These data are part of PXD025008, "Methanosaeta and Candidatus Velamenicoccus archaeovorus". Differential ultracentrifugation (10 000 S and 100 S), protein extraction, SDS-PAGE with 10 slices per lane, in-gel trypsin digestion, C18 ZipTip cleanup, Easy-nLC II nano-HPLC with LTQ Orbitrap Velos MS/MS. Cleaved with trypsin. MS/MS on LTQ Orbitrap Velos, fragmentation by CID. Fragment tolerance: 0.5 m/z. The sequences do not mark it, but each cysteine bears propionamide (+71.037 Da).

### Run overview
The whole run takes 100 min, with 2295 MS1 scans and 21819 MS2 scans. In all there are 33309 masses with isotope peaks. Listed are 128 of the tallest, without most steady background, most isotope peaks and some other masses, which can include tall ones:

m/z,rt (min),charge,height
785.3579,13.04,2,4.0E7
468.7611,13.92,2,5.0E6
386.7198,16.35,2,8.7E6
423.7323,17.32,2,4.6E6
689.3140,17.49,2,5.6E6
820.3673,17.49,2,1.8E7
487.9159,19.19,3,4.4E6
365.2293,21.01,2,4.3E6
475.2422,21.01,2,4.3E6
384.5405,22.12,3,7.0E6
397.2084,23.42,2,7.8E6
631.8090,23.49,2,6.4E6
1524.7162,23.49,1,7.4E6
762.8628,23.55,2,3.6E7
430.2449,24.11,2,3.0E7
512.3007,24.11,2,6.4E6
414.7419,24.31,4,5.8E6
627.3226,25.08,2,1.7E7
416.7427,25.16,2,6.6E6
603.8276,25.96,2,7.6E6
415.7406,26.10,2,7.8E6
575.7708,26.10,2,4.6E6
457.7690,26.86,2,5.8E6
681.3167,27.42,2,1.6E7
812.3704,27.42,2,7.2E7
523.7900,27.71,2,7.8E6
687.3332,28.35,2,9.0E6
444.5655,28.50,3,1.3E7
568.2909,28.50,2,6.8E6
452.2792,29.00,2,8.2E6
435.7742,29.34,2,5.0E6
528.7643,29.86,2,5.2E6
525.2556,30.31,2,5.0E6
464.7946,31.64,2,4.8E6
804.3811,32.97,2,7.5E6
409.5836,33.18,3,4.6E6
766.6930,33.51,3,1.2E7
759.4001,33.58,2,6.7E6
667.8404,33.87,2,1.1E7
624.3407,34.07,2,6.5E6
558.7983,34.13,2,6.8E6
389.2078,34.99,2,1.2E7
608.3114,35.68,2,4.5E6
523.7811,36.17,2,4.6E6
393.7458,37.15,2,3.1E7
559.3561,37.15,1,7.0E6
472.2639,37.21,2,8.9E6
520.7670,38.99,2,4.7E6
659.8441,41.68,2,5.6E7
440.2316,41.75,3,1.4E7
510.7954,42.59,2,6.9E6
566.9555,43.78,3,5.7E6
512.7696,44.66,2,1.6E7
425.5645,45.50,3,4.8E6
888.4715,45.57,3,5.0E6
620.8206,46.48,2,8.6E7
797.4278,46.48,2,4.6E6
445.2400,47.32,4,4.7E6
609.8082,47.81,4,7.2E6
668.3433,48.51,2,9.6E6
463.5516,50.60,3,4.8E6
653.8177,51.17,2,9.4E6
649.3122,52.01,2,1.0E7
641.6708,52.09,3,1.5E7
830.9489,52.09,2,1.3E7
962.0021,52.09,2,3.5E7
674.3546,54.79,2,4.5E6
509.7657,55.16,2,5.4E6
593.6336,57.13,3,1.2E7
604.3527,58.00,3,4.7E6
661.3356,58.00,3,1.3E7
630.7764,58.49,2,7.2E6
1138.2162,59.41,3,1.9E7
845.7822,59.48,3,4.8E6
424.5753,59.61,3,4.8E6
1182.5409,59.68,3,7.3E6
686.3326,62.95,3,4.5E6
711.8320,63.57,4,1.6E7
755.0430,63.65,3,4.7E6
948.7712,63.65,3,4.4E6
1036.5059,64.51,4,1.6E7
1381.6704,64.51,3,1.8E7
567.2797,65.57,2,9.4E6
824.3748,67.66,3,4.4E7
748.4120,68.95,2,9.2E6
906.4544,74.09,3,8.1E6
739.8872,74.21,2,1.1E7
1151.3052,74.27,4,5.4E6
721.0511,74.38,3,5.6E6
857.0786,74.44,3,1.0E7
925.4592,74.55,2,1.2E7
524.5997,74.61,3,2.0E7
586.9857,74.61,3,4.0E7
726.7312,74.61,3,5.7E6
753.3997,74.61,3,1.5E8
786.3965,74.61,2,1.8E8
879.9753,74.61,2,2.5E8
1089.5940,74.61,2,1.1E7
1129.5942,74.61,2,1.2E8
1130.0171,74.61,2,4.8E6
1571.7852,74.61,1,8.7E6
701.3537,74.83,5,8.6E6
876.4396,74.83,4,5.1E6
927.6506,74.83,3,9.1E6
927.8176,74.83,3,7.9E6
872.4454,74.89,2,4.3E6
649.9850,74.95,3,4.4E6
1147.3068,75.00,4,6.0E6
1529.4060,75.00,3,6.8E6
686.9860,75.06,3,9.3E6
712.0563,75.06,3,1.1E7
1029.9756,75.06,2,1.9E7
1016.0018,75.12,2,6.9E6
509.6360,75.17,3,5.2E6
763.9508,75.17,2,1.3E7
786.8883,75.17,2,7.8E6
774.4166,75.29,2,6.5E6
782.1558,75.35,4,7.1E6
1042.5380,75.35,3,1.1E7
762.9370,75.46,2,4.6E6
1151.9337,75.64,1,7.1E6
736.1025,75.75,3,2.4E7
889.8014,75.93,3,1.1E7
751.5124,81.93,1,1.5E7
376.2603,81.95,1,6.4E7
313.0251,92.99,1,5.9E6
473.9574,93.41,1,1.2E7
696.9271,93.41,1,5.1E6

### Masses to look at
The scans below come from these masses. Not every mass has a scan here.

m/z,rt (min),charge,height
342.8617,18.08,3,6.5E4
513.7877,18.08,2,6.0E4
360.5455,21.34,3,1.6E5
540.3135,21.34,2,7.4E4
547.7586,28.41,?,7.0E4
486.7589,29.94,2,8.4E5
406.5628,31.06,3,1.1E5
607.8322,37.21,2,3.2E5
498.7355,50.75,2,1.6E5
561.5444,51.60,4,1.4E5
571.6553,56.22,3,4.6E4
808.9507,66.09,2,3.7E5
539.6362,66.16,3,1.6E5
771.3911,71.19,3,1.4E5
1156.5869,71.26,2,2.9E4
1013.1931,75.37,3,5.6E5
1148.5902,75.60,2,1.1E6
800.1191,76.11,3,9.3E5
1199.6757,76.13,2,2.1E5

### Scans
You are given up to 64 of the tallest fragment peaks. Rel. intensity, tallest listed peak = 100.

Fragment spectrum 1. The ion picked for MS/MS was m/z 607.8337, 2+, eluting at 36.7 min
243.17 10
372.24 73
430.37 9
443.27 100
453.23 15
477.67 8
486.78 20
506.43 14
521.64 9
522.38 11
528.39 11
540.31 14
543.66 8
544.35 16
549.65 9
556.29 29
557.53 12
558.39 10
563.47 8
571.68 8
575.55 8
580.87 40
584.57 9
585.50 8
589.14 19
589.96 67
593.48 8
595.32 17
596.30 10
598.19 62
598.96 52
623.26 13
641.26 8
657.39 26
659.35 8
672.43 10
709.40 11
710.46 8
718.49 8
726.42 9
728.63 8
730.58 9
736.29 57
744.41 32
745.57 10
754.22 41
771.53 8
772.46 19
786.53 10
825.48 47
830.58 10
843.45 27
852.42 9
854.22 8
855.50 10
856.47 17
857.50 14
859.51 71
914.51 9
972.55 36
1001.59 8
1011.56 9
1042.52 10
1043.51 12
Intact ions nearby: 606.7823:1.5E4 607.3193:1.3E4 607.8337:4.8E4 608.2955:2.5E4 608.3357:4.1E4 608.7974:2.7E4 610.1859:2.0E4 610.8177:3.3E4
Sequences that fit:
1. ELIDSTIAPQK 0.99
Ions assigned: 243.17 b(2) | 372.24 y(3) | 430.37 y(8)++ | 443.27 y(4) | 453.23 b(4)-H2O | 486.78 y(9)++ | 540.31 b(5)-H2O | 556.29 y(5) | 641.26 b(6)-H2O | 657.39 y(6) | 659.35 b(6) | 726.42 y(7)-H2O | 744.41 y(7) | 745.57 y(7) 13C | 772.46 b(7) | 825.48 b(8)-H2O | 843.45 b(8) | 859.51 y(8) | 972.55 y(9)

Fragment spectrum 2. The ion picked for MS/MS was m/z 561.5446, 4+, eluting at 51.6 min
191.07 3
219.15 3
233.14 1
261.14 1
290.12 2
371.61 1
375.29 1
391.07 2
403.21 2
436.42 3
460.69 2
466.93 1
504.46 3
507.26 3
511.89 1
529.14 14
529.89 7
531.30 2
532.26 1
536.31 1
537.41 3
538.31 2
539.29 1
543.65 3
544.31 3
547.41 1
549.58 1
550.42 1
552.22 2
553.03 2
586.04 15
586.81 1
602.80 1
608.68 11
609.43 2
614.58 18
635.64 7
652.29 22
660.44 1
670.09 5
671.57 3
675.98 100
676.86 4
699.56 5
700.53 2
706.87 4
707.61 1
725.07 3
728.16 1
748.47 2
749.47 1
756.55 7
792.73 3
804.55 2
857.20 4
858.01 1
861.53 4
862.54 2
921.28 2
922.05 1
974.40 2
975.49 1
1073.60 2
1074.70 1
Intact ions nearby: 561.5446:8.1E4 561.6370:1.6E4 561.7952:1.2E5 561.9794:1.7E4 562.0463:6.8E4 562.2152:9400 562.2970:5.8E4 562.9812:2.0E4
Sequences that fit:
1. AFALQEGEQVLWEGRPEKR 0.99
Ions assigned: 191.07 a(2) | 219.15 b(2) | 290.12 b(3) | 403.21 b(4) | 436.42 y(7)++ | 529.14 y(4) or y(8)++ | 537.41 b(10)++ | 586.04 y(9)++ | 608.68 y(15)-H2O+++ or y(15)-NH3+++ | 614.58 y(15)+++ | 635.64 y(10)++ | 652.29 y(16)+++ | 675.98 y(17)+++ | 699.56 y(11)++ | 792.73 y(13)++ | 857.20 y(14)++ | 921.28 y(15)++ | 974.40 b(9) | 975.49 b(9) 13C

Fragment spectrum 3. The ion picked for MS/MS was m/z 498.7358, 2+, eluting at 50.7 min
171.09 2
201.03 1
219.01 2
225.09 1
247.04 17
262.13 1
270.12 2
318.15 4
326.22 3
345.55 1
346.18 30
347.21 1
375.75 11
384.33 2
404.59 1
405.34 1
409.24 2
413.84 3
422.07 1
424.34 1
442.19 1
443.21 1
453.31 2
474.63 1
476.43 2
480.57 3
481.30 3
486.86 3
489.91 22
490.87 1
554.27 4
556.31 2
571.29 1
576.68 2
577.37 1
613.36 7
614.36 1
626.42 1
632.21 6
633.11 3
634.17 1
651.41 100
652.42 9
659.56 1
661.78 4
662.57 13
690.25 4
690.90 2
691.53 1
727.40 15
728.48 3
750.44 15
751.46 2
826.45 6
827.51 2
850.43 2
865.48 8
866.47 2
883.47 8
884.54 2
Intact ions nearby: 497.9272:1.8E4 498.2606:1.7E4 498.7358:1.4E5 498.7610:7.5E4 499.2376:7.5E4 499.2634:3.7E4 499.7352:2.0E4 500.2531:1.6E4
Sequences that fit:
1. MDVPTFMR 0.99
Ions assigned: 247.04 b(2) | 318.15 a(3) | 326.22 y(5)++ | 346.18 b(3) | 375.75 y(6)++ | 489.91 prec-H2O++ | 554.27 y(4) | 651.41 y(5) | 652.42 y(5) 13C | 750.44 y(6) | 751.46 y(6) 13C | 865.48 y(7) | 866.47 y(7) 13C

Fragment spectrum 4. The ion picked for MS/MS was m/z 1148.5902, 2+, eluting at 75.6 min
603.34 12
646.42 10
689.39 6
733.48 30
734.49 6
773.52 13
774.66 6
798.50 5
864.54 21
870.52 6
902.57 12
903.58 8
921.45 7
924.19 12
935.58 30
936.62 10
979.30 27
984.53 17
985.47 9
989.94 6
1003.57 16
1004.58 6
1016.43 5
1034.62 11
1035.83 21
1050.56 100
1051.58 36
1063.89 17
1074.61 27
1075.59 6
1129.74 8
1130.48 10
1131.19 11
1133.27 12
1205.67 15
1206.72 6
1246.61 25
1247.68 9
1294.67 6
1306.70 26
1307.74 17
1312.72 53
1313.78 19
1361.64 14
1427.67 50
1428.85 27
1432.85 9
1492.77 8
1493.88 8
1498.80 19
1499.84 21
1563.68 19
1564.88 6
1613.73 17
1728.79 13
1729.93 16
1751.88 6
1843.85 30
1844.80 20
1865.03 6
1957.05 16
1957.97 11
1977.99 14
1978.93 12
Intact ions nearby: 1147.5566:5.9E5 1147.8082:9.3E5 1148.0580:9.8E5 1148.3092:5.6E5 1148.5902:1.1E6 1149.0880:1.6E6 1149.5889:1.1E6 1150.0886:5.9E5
Sequences that fit:
1. ILIIDDDADYVDAMSTLLTAK 0.99
Ions assigned: 646.42 y(6) | 733.48 y(7) | 734.49 y(7) 13C | 798.50 b(7) | 864.54 y(8) | 935.58 y(9) | 936.62 y(9) 13C | 979.30 y(18)++ | 984.53 b(9) | 985.47 b(9) 13C | 1035.83 y(19)++ | 1050.56 y(10) | 1051.58 y(10) 13C | 1246.61 b(11) | 1247.68 b(11) 13C | 1294.67 y(12)-H2O | 1312.72 y(12) | 1313.78 y(12) 13C | 1361.64 b(12) | 1427.67 y(13) | 1428.85 y(13) 13C | 1432.85 b(13) | 1498.80 y(14) | 1499.84 y(14) 13C | 1563.68 b(14) | 1613.73 y(15) | 1728.79 y(16) | 1729.93 y(16) 13C | 1751.88 b(16) | 1843.85 y(17) | 1844.80 y(17) 13C | 1865.03 b(17) | 1957.05 y(18) | 1957.97 y(18) 13C | 1977.99 b(18) | 1978.93 b(18) 13C

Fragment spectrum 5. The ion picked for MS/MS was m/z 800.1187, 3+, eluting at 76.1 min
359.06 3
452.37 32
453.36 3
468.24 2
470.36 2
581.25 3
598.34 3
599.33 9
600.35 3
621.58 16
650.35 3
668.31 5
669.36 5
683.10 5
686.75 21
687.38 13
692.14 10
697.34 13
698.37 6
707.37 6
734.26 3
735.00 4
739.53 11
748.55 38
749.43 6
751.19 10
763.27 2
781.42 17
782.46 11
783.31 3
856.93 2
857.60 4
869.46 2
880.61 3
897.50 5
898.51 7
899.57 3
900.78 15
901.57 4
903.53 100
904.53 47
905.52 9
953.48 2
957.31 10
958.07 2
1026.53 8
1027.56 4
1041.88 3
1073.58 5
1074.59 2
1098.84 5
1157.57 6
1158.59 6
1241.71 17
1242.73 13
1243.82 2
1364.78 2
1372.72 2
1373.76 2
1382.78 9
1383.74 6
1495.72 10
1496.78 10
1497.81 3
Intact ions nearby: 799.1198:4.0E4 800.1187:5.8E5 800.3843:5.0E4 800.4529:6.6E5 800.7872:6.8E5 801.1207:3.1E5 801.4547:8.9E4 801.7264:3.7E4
Sequences that fit:
1. GLDSLLSIVQMPAGIPVATFAIGK 0.90
Ions assigned: 452.37 y(9)++ | 468.24 b(5)-H2O | 581.25 b(6)-H2O | 599.33 b(6) | 600.35 b(6) 13C | 621.58 y(13)++ | 668.31 b(7)-H2O | 686.75 y(14)++ | 692.14 b(14)++ | 707.37 y(7) | 739.53 b(15)-H2O++ | 748.55 b(15)++ | 751.19 y(15)++ | 781.42 b(8)-H2O | 782.46 b(8)-H2O 13C | 856.93 y(17)++ | 898.51 b(9) | 899.57 b(9) 13C | 900.78 y(18)++ | 903.53 y(9) | 904.53 y(9) 13C | 957.31 y(19)++ | 1026.53 b(10) | 1027.56 b(10) 13C | 1073.58 y(11) | 1074.59 y(11) 13C | 1157.57 b(11) | 1241.71 y(13) | 1242.73 y(13) 13C | 1364.78 b(14)-H2O | 1372.72 y(14) | 1373.76 y(14) 13C | 1382.78 b(14) | 1383.74 b(14) 13C | 1495.72 b(15) | 1496.78 b(15) 13C

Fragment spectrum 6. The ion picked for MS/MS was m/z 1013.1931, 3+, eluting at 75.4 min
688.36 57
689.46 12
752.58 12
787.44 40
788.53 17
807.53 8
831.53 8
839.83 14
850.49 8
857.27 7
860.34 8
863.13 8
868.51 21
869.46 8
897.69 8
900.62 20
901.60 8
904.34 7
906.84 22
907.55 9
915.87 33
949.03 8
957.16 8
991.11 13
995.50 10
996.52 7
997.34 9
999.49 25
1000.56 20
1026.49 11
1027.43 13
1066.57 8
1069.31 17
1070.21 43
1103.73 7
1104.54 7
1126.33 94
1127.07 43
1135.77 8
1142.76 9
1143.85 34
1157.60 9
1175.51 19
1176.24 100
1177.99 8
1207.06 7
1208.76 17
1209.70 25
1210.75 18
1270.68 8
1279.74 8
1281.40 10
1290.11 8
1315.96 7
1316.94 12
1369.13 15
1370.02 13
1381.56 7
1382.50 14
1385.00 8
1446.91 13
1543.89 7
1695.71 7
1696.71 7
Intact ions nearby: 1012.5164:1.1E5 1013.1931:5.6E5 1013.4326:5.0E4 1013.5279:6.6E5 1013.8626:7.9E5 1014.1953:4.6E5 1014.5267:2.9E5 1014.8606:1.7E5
Sequences that fit:
1. LPQGVEMIMPGDNITVEAELIVPIAMEK 0.90
Ions assigned: 688.36 y(6) | 689.46 y(6) 13C | 787.44 y(7) | 788.53 y(7) 13C | 850.49 b(8)-H2O | 868.51 b(8) | 869.46 b(8) 13C | 900.62 y(8) | 901.60 y(8) 13C | 995.50 y(9)-H2O | 996.52 y(9)-H2O 13C | 999.49 b(9) | 1000.56 b(9) 13C | 1126.33 b(21)++ | 1175.51 b(22)++ | 1382.50 b(13) | 1695.71 b(16) | 1696.71 b(16) 13C

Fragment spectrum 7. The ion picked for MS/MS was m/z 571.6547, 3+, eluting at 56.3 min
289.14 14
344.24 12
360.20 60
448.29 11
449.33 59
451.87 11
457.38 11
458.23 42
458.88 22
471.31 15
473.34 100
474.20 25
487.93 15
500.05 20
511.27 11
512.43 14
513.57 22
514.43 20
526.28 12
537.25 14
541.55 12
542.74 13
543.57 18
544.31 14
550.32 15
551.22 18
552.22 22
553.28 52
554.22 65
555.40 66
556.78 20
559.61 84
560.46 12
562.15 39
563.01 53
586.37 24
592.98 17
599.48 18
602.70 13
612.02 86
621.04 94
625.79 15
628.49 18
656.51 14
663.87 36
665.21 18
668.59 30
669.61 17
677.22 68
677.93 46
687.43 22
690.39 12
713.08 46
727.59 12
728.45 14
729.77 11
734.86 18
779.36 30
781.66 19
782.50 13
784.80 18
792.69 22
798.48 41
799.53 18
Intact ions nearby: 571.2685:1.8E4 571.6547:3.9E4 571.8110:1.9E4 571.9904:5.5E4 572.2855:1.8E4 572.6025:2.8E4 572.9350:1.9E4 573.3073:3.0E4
Sequences that fit:
1. YIHVIATPMTLIANR 0.99
Ions assigned: 289.14 y(2) | 360.20 y(3) | 448.29 b(8)++ | 458.23 y(8)++ | 473.34 y(4) | 474.20 y(4) 13C | 544.31 y(10)++ | 586.37 y(5) | 621.04 b(11)++ | 677.22 b(12)++ | 687.43 y(6) | 713.08 b(13)++ | 798.48 b(7) | 799.53 b(7) 13C

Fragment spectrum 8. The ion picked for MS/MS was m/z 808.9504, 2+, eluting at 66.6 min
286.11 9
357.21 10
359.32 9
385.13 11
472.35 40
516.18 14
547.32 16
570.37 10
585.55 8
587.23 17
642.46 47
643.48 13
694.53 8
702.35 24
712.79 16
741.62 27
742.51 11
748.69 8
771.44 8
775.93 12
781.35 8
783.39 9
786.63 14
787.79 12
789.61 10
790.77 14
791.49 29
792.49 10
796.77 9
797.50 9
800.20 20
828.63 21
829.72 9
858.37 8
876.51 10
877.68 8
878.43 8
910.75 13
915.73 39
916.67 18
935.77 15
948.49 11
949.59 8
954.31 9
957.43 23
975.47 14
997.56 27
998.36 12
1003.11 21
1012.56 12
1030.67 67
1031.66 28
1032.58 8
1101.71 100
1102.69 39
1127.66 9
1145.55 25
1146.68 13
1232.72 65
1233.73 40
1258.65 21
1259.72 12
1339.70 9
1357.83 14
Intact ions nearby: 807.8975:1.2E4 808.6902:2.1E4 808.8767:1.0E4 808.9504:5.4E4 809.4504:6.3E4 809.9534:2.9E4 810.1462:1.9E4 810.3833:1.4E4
Sequences that fit:
1. IGDVMADSSVGILVLK 0.99
Ions assigned: 286.11 b(3) | 357.21 a(4) | 359.32 y(3) | 385.13 b(4) | 472.35 y(4) | 516.18 b(5) | 585.55 y(5) | 587.23 b(6) | 642.46 y(6) | 643.48 y(6) 13C | 702.35 b(7) | 741.62 y(7) | 742.51 y(7) 13C | 771.44 b(8)-H2O | 800.20 prec-H2O++ | 828.63 y(8) | 829.72 y(8) 13C | 858.37 b(9)-H2O | 876.51 b(9) | 915.73 y(9) | 916.67 y(9) 13C | 957.43 b(10)-H2O | 975.47 b(10) | 1030.67 y(10) | 1031.66 y(10) 13C | 1101.71 y(11) | 1102.69 y(11) 13C | 1127.66 b(12)-H2O | 1145.55 b(12) | 1146.68 b(12) 13C | 1232.72 y(12) | 1233.73 y(12) 13C | 1258.65 b(13) | 1259.72 b(13) 13C | 1339.70 b(14)-H2O | 1357.83 b(14)

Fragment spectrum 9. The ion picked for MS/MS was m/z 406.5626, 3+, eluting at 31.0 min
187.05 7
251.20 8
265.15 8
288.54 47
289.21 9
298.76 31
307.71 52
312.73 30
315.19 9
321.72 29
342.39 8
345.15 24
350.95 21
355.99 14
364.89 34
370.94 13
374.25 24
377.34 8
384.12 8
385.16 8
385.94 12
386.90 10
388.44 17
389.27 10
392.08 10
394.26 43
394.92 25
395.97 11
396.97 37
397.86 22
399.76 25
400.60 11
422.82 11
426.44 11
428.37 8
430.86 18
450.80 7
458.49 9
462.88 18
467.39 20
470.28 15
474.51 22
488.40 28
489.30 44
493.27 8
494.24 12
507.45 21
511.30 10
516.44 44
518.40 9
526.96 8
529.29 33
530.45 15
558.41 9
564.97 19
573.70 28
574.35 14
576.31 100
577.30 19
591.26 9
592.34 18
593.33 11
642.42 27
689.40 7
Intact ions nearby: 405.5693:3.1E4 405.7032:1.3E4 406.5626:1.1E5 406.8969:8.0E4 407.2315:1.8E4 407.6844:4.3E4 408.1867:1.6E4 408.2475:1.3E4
Sequences that fit:
1. ADKITLSDLNK 0.99
Ions assigned: 187.05 b(2) | 265.15 b(5)++ | 288.54 y(5)++ | 312.73 b(6)-H2O++ | 315.19 b(3) | 321.72 b(6)++ | 374.25 y(3) | 422.82 b(8)++ | 428.37 b(4) | 489.30 y(4) | 511.30 b(5)-H2O | 516.44 y(9)++ | 529.29 b(5) | 530.45 b(5) 13C | 576.31 y(5) | 577.30 y(5) 13C | 642.42 b(6) | 689.40 y(6)

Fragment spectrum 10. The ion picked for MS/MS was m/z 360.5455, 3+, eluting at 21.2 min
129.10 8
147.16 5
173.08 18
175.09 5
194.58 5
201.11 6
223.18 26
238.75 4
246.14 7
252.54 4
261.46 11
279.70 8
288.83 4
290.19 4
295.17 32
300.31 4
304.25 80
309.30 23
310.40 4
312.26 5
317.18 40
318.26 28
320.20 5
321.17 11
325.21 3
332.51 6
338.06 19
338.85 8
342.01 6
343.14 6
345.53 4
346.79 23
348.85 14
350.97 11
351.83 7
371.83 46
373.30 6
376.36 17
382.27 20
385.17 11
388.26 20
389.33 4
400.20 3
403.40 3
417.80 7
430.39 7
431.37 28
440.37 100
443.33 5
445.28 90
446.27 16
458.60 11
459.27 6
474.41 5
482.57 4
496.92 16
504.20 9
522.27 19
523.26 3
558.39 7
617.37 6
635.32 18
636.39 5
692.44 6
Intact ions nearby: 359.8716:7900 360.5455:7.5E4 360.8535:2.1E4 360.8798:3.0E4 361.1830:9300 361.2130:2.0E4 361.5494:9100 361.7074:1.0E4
Sequences that fit:
1. SIHPSLGAAVK 0.99
Ions assigned: 129.10 y(1)-H2O | 147.16 y(1) | 173.08 a(2) | 201.11 b(2) | 223.18 y(5)++ | 246.14 y(2) | 279.70 y(6)++ | 309.30 b(6)-H2O++ | 317.18 y(3) | 320.20 b(3)-H2O | 346.79 b(7)++ | 371.83 y(8)++ | 382.27 b(8)++ | 388.26 y(4) | 389.33 y(4) 13C | 417.80 b(9)++ | 431.37 y(9)-H2O++ | 440.37 y(9)++ | 445.28 y(5) | 446.27 y(5) 13C | 496.92 y(10)++ | 504.20 b(5)-H2O | 522.27 b(5) | 523.26 b(5) 13C | 558.39 y(6) | 617.37 b(6)-H2O | 635.32 b(6) | 636.39 b(6) 13C | 692.44 b(7)

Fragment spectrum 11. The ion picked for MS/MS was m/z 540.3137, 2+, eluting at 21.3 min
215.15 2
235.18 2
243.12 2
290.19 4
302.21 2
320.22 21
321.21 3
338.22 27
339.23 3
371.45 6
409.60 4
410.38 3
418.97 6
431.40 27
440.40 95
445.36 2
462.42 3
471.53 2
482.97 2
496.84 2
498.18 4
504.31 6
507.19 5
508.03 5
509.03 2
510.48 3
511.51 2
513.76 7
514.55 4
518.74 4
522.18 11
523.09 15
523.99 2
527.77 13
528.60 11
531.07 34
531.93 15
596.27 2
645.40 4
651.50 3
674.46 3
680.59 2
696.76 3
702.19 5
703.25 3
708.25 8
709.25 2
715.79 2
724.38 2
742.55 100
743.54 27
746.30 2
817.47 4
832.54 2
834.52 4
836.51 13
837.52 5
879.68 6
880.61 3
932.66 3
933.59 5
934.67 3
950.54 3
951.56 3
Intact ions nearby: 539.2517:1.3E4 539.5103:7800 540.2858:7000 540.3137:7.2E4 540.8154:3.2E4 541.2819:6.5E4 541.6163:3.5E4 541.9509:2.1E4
Sequences that fit:
1. SIHPSLGAAVK 0.99
Ions assigned: 320.22 b(3)-H2O | 338.22 b(3) | 431.40 y(9)-H2O++ | 440.40 y(9)++ | 445.36 y(5) | 504.31 b(5)-H2O | 531.07 prec-H2O++ | 645.40 y(7) | 674.46 b(7)-H2O | 742.55 y(8) | 743.54 y(8) 13C | 834.52 b(9) | 933.59 b(10) | 934.67 b(10) 13C

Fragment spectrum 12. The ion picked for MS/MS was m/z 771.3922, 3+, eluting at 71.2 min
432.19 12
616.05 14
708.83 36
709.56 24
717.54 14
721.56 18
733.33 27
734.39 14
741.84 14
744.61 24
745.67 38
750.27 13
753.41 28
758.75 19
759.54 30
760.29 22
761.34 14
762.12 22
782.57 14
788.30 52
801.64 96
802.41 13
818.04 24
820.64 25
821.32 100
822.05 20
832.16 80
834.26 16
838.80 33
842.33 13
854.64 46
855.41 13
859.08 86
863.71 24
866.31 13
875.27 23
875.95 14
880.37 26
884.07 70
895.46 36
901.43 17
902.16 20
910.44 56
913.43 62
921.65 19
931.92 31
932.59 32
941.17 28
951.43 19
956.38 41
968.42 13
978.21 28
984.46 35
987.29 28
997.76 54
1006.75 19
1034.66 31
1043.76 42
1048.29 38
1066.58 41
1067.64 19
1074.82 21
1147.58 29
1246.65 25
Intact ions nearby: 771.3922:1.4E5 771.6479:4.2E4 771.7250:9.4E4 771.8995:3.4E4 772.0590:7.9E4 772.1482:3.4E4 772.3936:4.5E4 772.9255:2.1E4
Compared with scan 4, this peptide measures about 15.99 Da heavier. Recurring here: that scan's b(9), b(11) and y(7). Shifted by that mass, divided by the ion's charge: that scan's y(8) to 880.37, y(9) to 951.43, y(10) to 1066.58, y(18)++ to 987.29, y(19)++ to 1043.76.
Sequences that fit:
1. ILIIDDDADYVDAM[Oxidation]STLLTAK 0.90
Ions assigned: 432.19 y(4) | 733.33 y(7) | 734.39 y(7) 13C | 834.26 b(15)++ | 880.37 y(8) | 931.92 b(17)-H2O++ | 941.17 b(17)++ | 951.43 y(9) | 984.46 b(9) | 987.29 y(18)++ | 997.76 b(18)++ | 1043.76 y(19)++ | 1048.29 b(19)++ | 1066.58 y(10) | 1067.64 y(10) 13C | 1147.58 b(10) | 1246.65 b(11)

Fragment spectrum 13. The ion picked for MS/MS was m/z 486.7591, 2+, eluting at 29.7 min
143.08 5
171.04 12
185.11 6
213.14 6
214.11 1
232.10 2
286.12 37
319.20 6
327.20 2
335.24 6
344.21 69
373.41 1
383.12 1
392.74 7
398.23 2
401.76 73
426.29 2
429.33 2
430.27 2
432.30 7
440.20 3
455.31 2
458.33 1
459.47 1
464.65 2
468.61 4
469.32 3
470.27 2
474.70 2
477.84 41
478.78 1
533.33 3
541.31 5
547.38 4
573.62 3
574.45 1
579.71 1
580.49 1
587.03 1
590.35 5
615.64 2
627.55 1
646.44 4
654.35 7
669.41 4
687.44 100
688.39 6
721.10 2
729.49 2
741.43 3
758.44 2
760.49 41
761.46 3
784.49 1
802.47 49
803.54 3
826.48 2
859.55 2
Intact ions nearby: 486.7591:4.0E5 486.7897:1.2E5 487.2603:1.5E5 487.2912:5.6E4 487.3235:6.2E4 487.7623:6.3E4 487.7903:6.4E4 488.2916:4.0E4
Sequences that fit:
1. GIDPGTLSGR 0.99
Ions assigned: 143.08 a(2) | 171.04 b(2) | 232.10 y(2) | 286.12 b(3) | 319.20 y(3) | 344.21 y(7)++ | 401.76 y(8)++ | 432.30 y(4) | 440.20 b(5) | 477.84 prec-H2O++ | 533.33 y(5) | 541.31 b(6) | 590.35 y(6) | 654.35 b(7) | 669.41 y(7)-H2O | 687.44 y(7) | 688.39 y(7) 13C | 741.43 b(8) | 802.47 y(8) | 803.54 y(8) 13C

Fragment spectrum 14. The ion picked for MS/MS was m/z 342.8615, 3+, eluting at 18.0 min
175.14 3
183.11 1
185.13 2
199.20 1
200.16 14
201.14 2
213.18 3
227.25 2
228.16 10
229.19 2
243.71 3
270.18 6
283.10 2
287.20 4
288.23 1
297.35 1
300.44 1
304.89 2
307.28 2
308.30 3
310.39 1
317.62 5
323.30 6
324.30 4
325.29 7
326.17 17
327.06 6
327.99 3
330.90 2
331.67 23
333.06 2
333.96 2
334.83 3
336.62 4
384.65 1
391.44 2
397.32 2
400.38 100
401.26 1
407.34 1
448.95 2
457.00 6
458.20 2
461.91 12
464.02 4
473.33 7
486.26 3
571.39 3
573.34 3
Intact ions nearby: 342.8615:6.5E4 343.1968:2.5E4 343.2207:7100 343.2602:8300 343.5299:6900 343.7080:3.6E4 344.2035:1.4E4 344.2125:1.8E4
Sequences that fit:
1. NLILSSHSR 0.98
Ions assigned: 175.14 y(1) | 200.16 a(2) or y(3)++ | 228.16 b(2) | 243.71 y(4)++ | 287.20 y(5)++ | 400.38 y(7)++ | 486.26 y(4) | 573.34 y(5)

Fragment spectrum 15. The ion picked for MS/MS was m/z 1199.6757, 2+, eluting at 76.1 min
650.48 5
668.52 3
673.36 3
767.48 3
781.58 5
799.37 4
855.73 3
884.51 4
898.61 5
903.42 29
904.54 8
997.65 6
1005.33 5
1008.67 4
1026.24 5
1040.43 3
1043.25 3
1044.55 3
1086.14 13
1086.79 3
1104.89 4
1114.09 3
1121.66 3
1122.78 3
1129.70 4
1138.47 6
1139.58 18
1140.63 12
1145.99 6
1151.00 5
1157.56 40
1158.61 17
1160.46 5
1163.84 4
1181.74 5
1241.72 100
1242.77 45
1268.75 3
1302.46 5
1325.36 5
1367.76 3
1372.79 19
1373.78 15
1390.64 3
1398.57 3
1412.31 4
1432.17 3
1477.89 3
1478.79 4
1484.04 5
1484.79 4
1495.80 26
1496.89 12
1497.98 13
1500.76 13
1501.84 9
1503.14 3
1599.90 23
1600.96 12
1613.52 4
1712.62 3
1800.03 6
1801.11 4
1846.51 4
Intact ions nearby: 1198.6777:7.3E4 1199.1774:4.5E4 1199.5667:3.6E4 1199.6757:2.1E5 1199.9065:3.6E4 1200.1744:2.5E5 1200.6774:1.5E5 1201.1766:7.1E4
The same neutral mass as scan 5, in a different charge state and at about the same time. The peaks in common include scan 5's b(9), b(11), b(15), y(9), y(13) and y(14).
Sequences that fit:
1. GLDSLLSIVQMPAGIPVATFAIGK 0.90
Ions assigned: 781.58 b(8)-H2O | 799.37 b(8) | 898.61 b(9) | 903.42 y(9) | 904.54 y(9) 13C | 1008.67 b(10)-H2O | 1129.70 a(11) | 1139.58 b(11)-H2O | 1157.56 b(11) | 1158.61 b(11) 13C | 1241.72 y(13) | 1242.77 y(13) 13C | 1372.79 y(14) | 1373.78 y(14) 13C | 1477.89 b(15)-H2O | 1478.79 b(15)-NH3 | 1495.80 b(15) | 1496.89 b(15) 13C | 1500.76 y(15) | 1501.84 y(15) 13C | 1599.90 y(16) | 1600.96 y(16) 13C | 1800.03 y(18) | 1801.11 y(18) 13C

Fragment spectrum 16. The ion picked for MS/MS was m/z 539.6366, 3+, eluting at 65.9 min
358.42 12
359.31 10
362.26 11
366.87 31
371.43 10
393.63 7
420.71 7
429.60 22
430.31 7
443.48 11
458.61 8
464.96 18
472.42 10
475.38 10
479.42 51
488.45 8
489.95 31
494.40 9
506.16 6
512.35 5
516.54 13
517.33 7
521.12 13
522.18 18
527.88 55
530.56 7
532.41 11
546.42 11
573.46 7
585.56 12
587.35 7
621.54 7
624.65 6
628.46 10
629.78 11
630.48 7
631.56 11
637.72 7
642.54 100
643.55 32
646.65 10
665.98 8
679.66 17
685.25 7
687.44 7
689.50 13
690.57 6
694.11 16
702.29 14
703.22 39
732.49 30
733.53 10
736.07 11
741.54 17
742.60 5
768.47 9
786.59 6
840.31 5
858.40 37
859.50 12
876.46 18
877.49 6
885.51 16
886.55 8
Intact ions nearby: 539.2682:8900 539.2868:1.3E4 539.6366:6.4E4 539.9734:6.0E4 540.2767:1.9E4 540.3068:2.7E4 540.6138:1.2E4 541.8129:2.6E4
Same neutral mass as scan 8, in a different charge state. The peaks in common include scan 8's b(6), b(7), b(9), y(4), y(5), y(6) and y(7).
Sequences that fit:
1. IGDVMADSSVGILVLK 0.99
Ions assigned: 458.61 y(9)++ | 472.42 y(4) | 479.42 b(10)-H2O++ | 573.46 b(12)++ | 585.56 y(5) | 587.35 b(6) | 642.54 y(6) | 643.55 y(6) 13C | 679.66 b(14)++ | 702.29 b(7) | 736.07 b(15)++ | 741.54 y(7) | 742.60 y(7) 13C | 876.46 b(9) | 877.49 b(9) 13C

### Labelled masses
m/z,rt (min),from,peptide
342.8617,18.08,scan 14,NLILSSHSR
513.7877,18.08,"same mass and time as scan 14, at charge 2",NLILSSHSR
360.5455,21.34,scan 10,SIHPSLGAAVK
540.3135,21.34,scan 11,SIHPSLGAAVK
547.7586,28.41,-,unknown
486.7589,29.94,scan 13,GIDPGTLSGR
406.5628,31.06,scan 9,ADKITLSDLNK
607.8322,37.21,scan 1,ELIDSTIAPQK
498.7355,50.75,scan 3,MDVPTFMR
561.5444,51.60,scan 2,AFALQEGEQVLWEGRPEKR
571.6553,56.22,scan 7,YIHVIATPMTLIANR
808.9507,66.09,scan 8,IGDVMADSSVGILVLK
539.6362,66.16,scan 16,IGDVMADSSVGILVLK
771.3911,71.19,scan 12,ILIIDDDADYVDAM[Oxidation]STLLTAK
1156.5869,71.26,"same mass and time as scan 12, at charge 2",ILIIDDDADYVDAM[Oxidation]STLLTAK
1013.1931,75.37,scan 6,LPQGVEMIMPGDNITVEAELIVPIAMEK
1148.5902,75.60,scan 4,ILIIDDDADYVDAMSTLLTAK
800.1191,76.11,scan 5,GLDSLLSIVQMPAGIPVATFAIGK
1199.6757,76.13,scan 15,GLDSLLSIVQMPAGIPVATFAIGK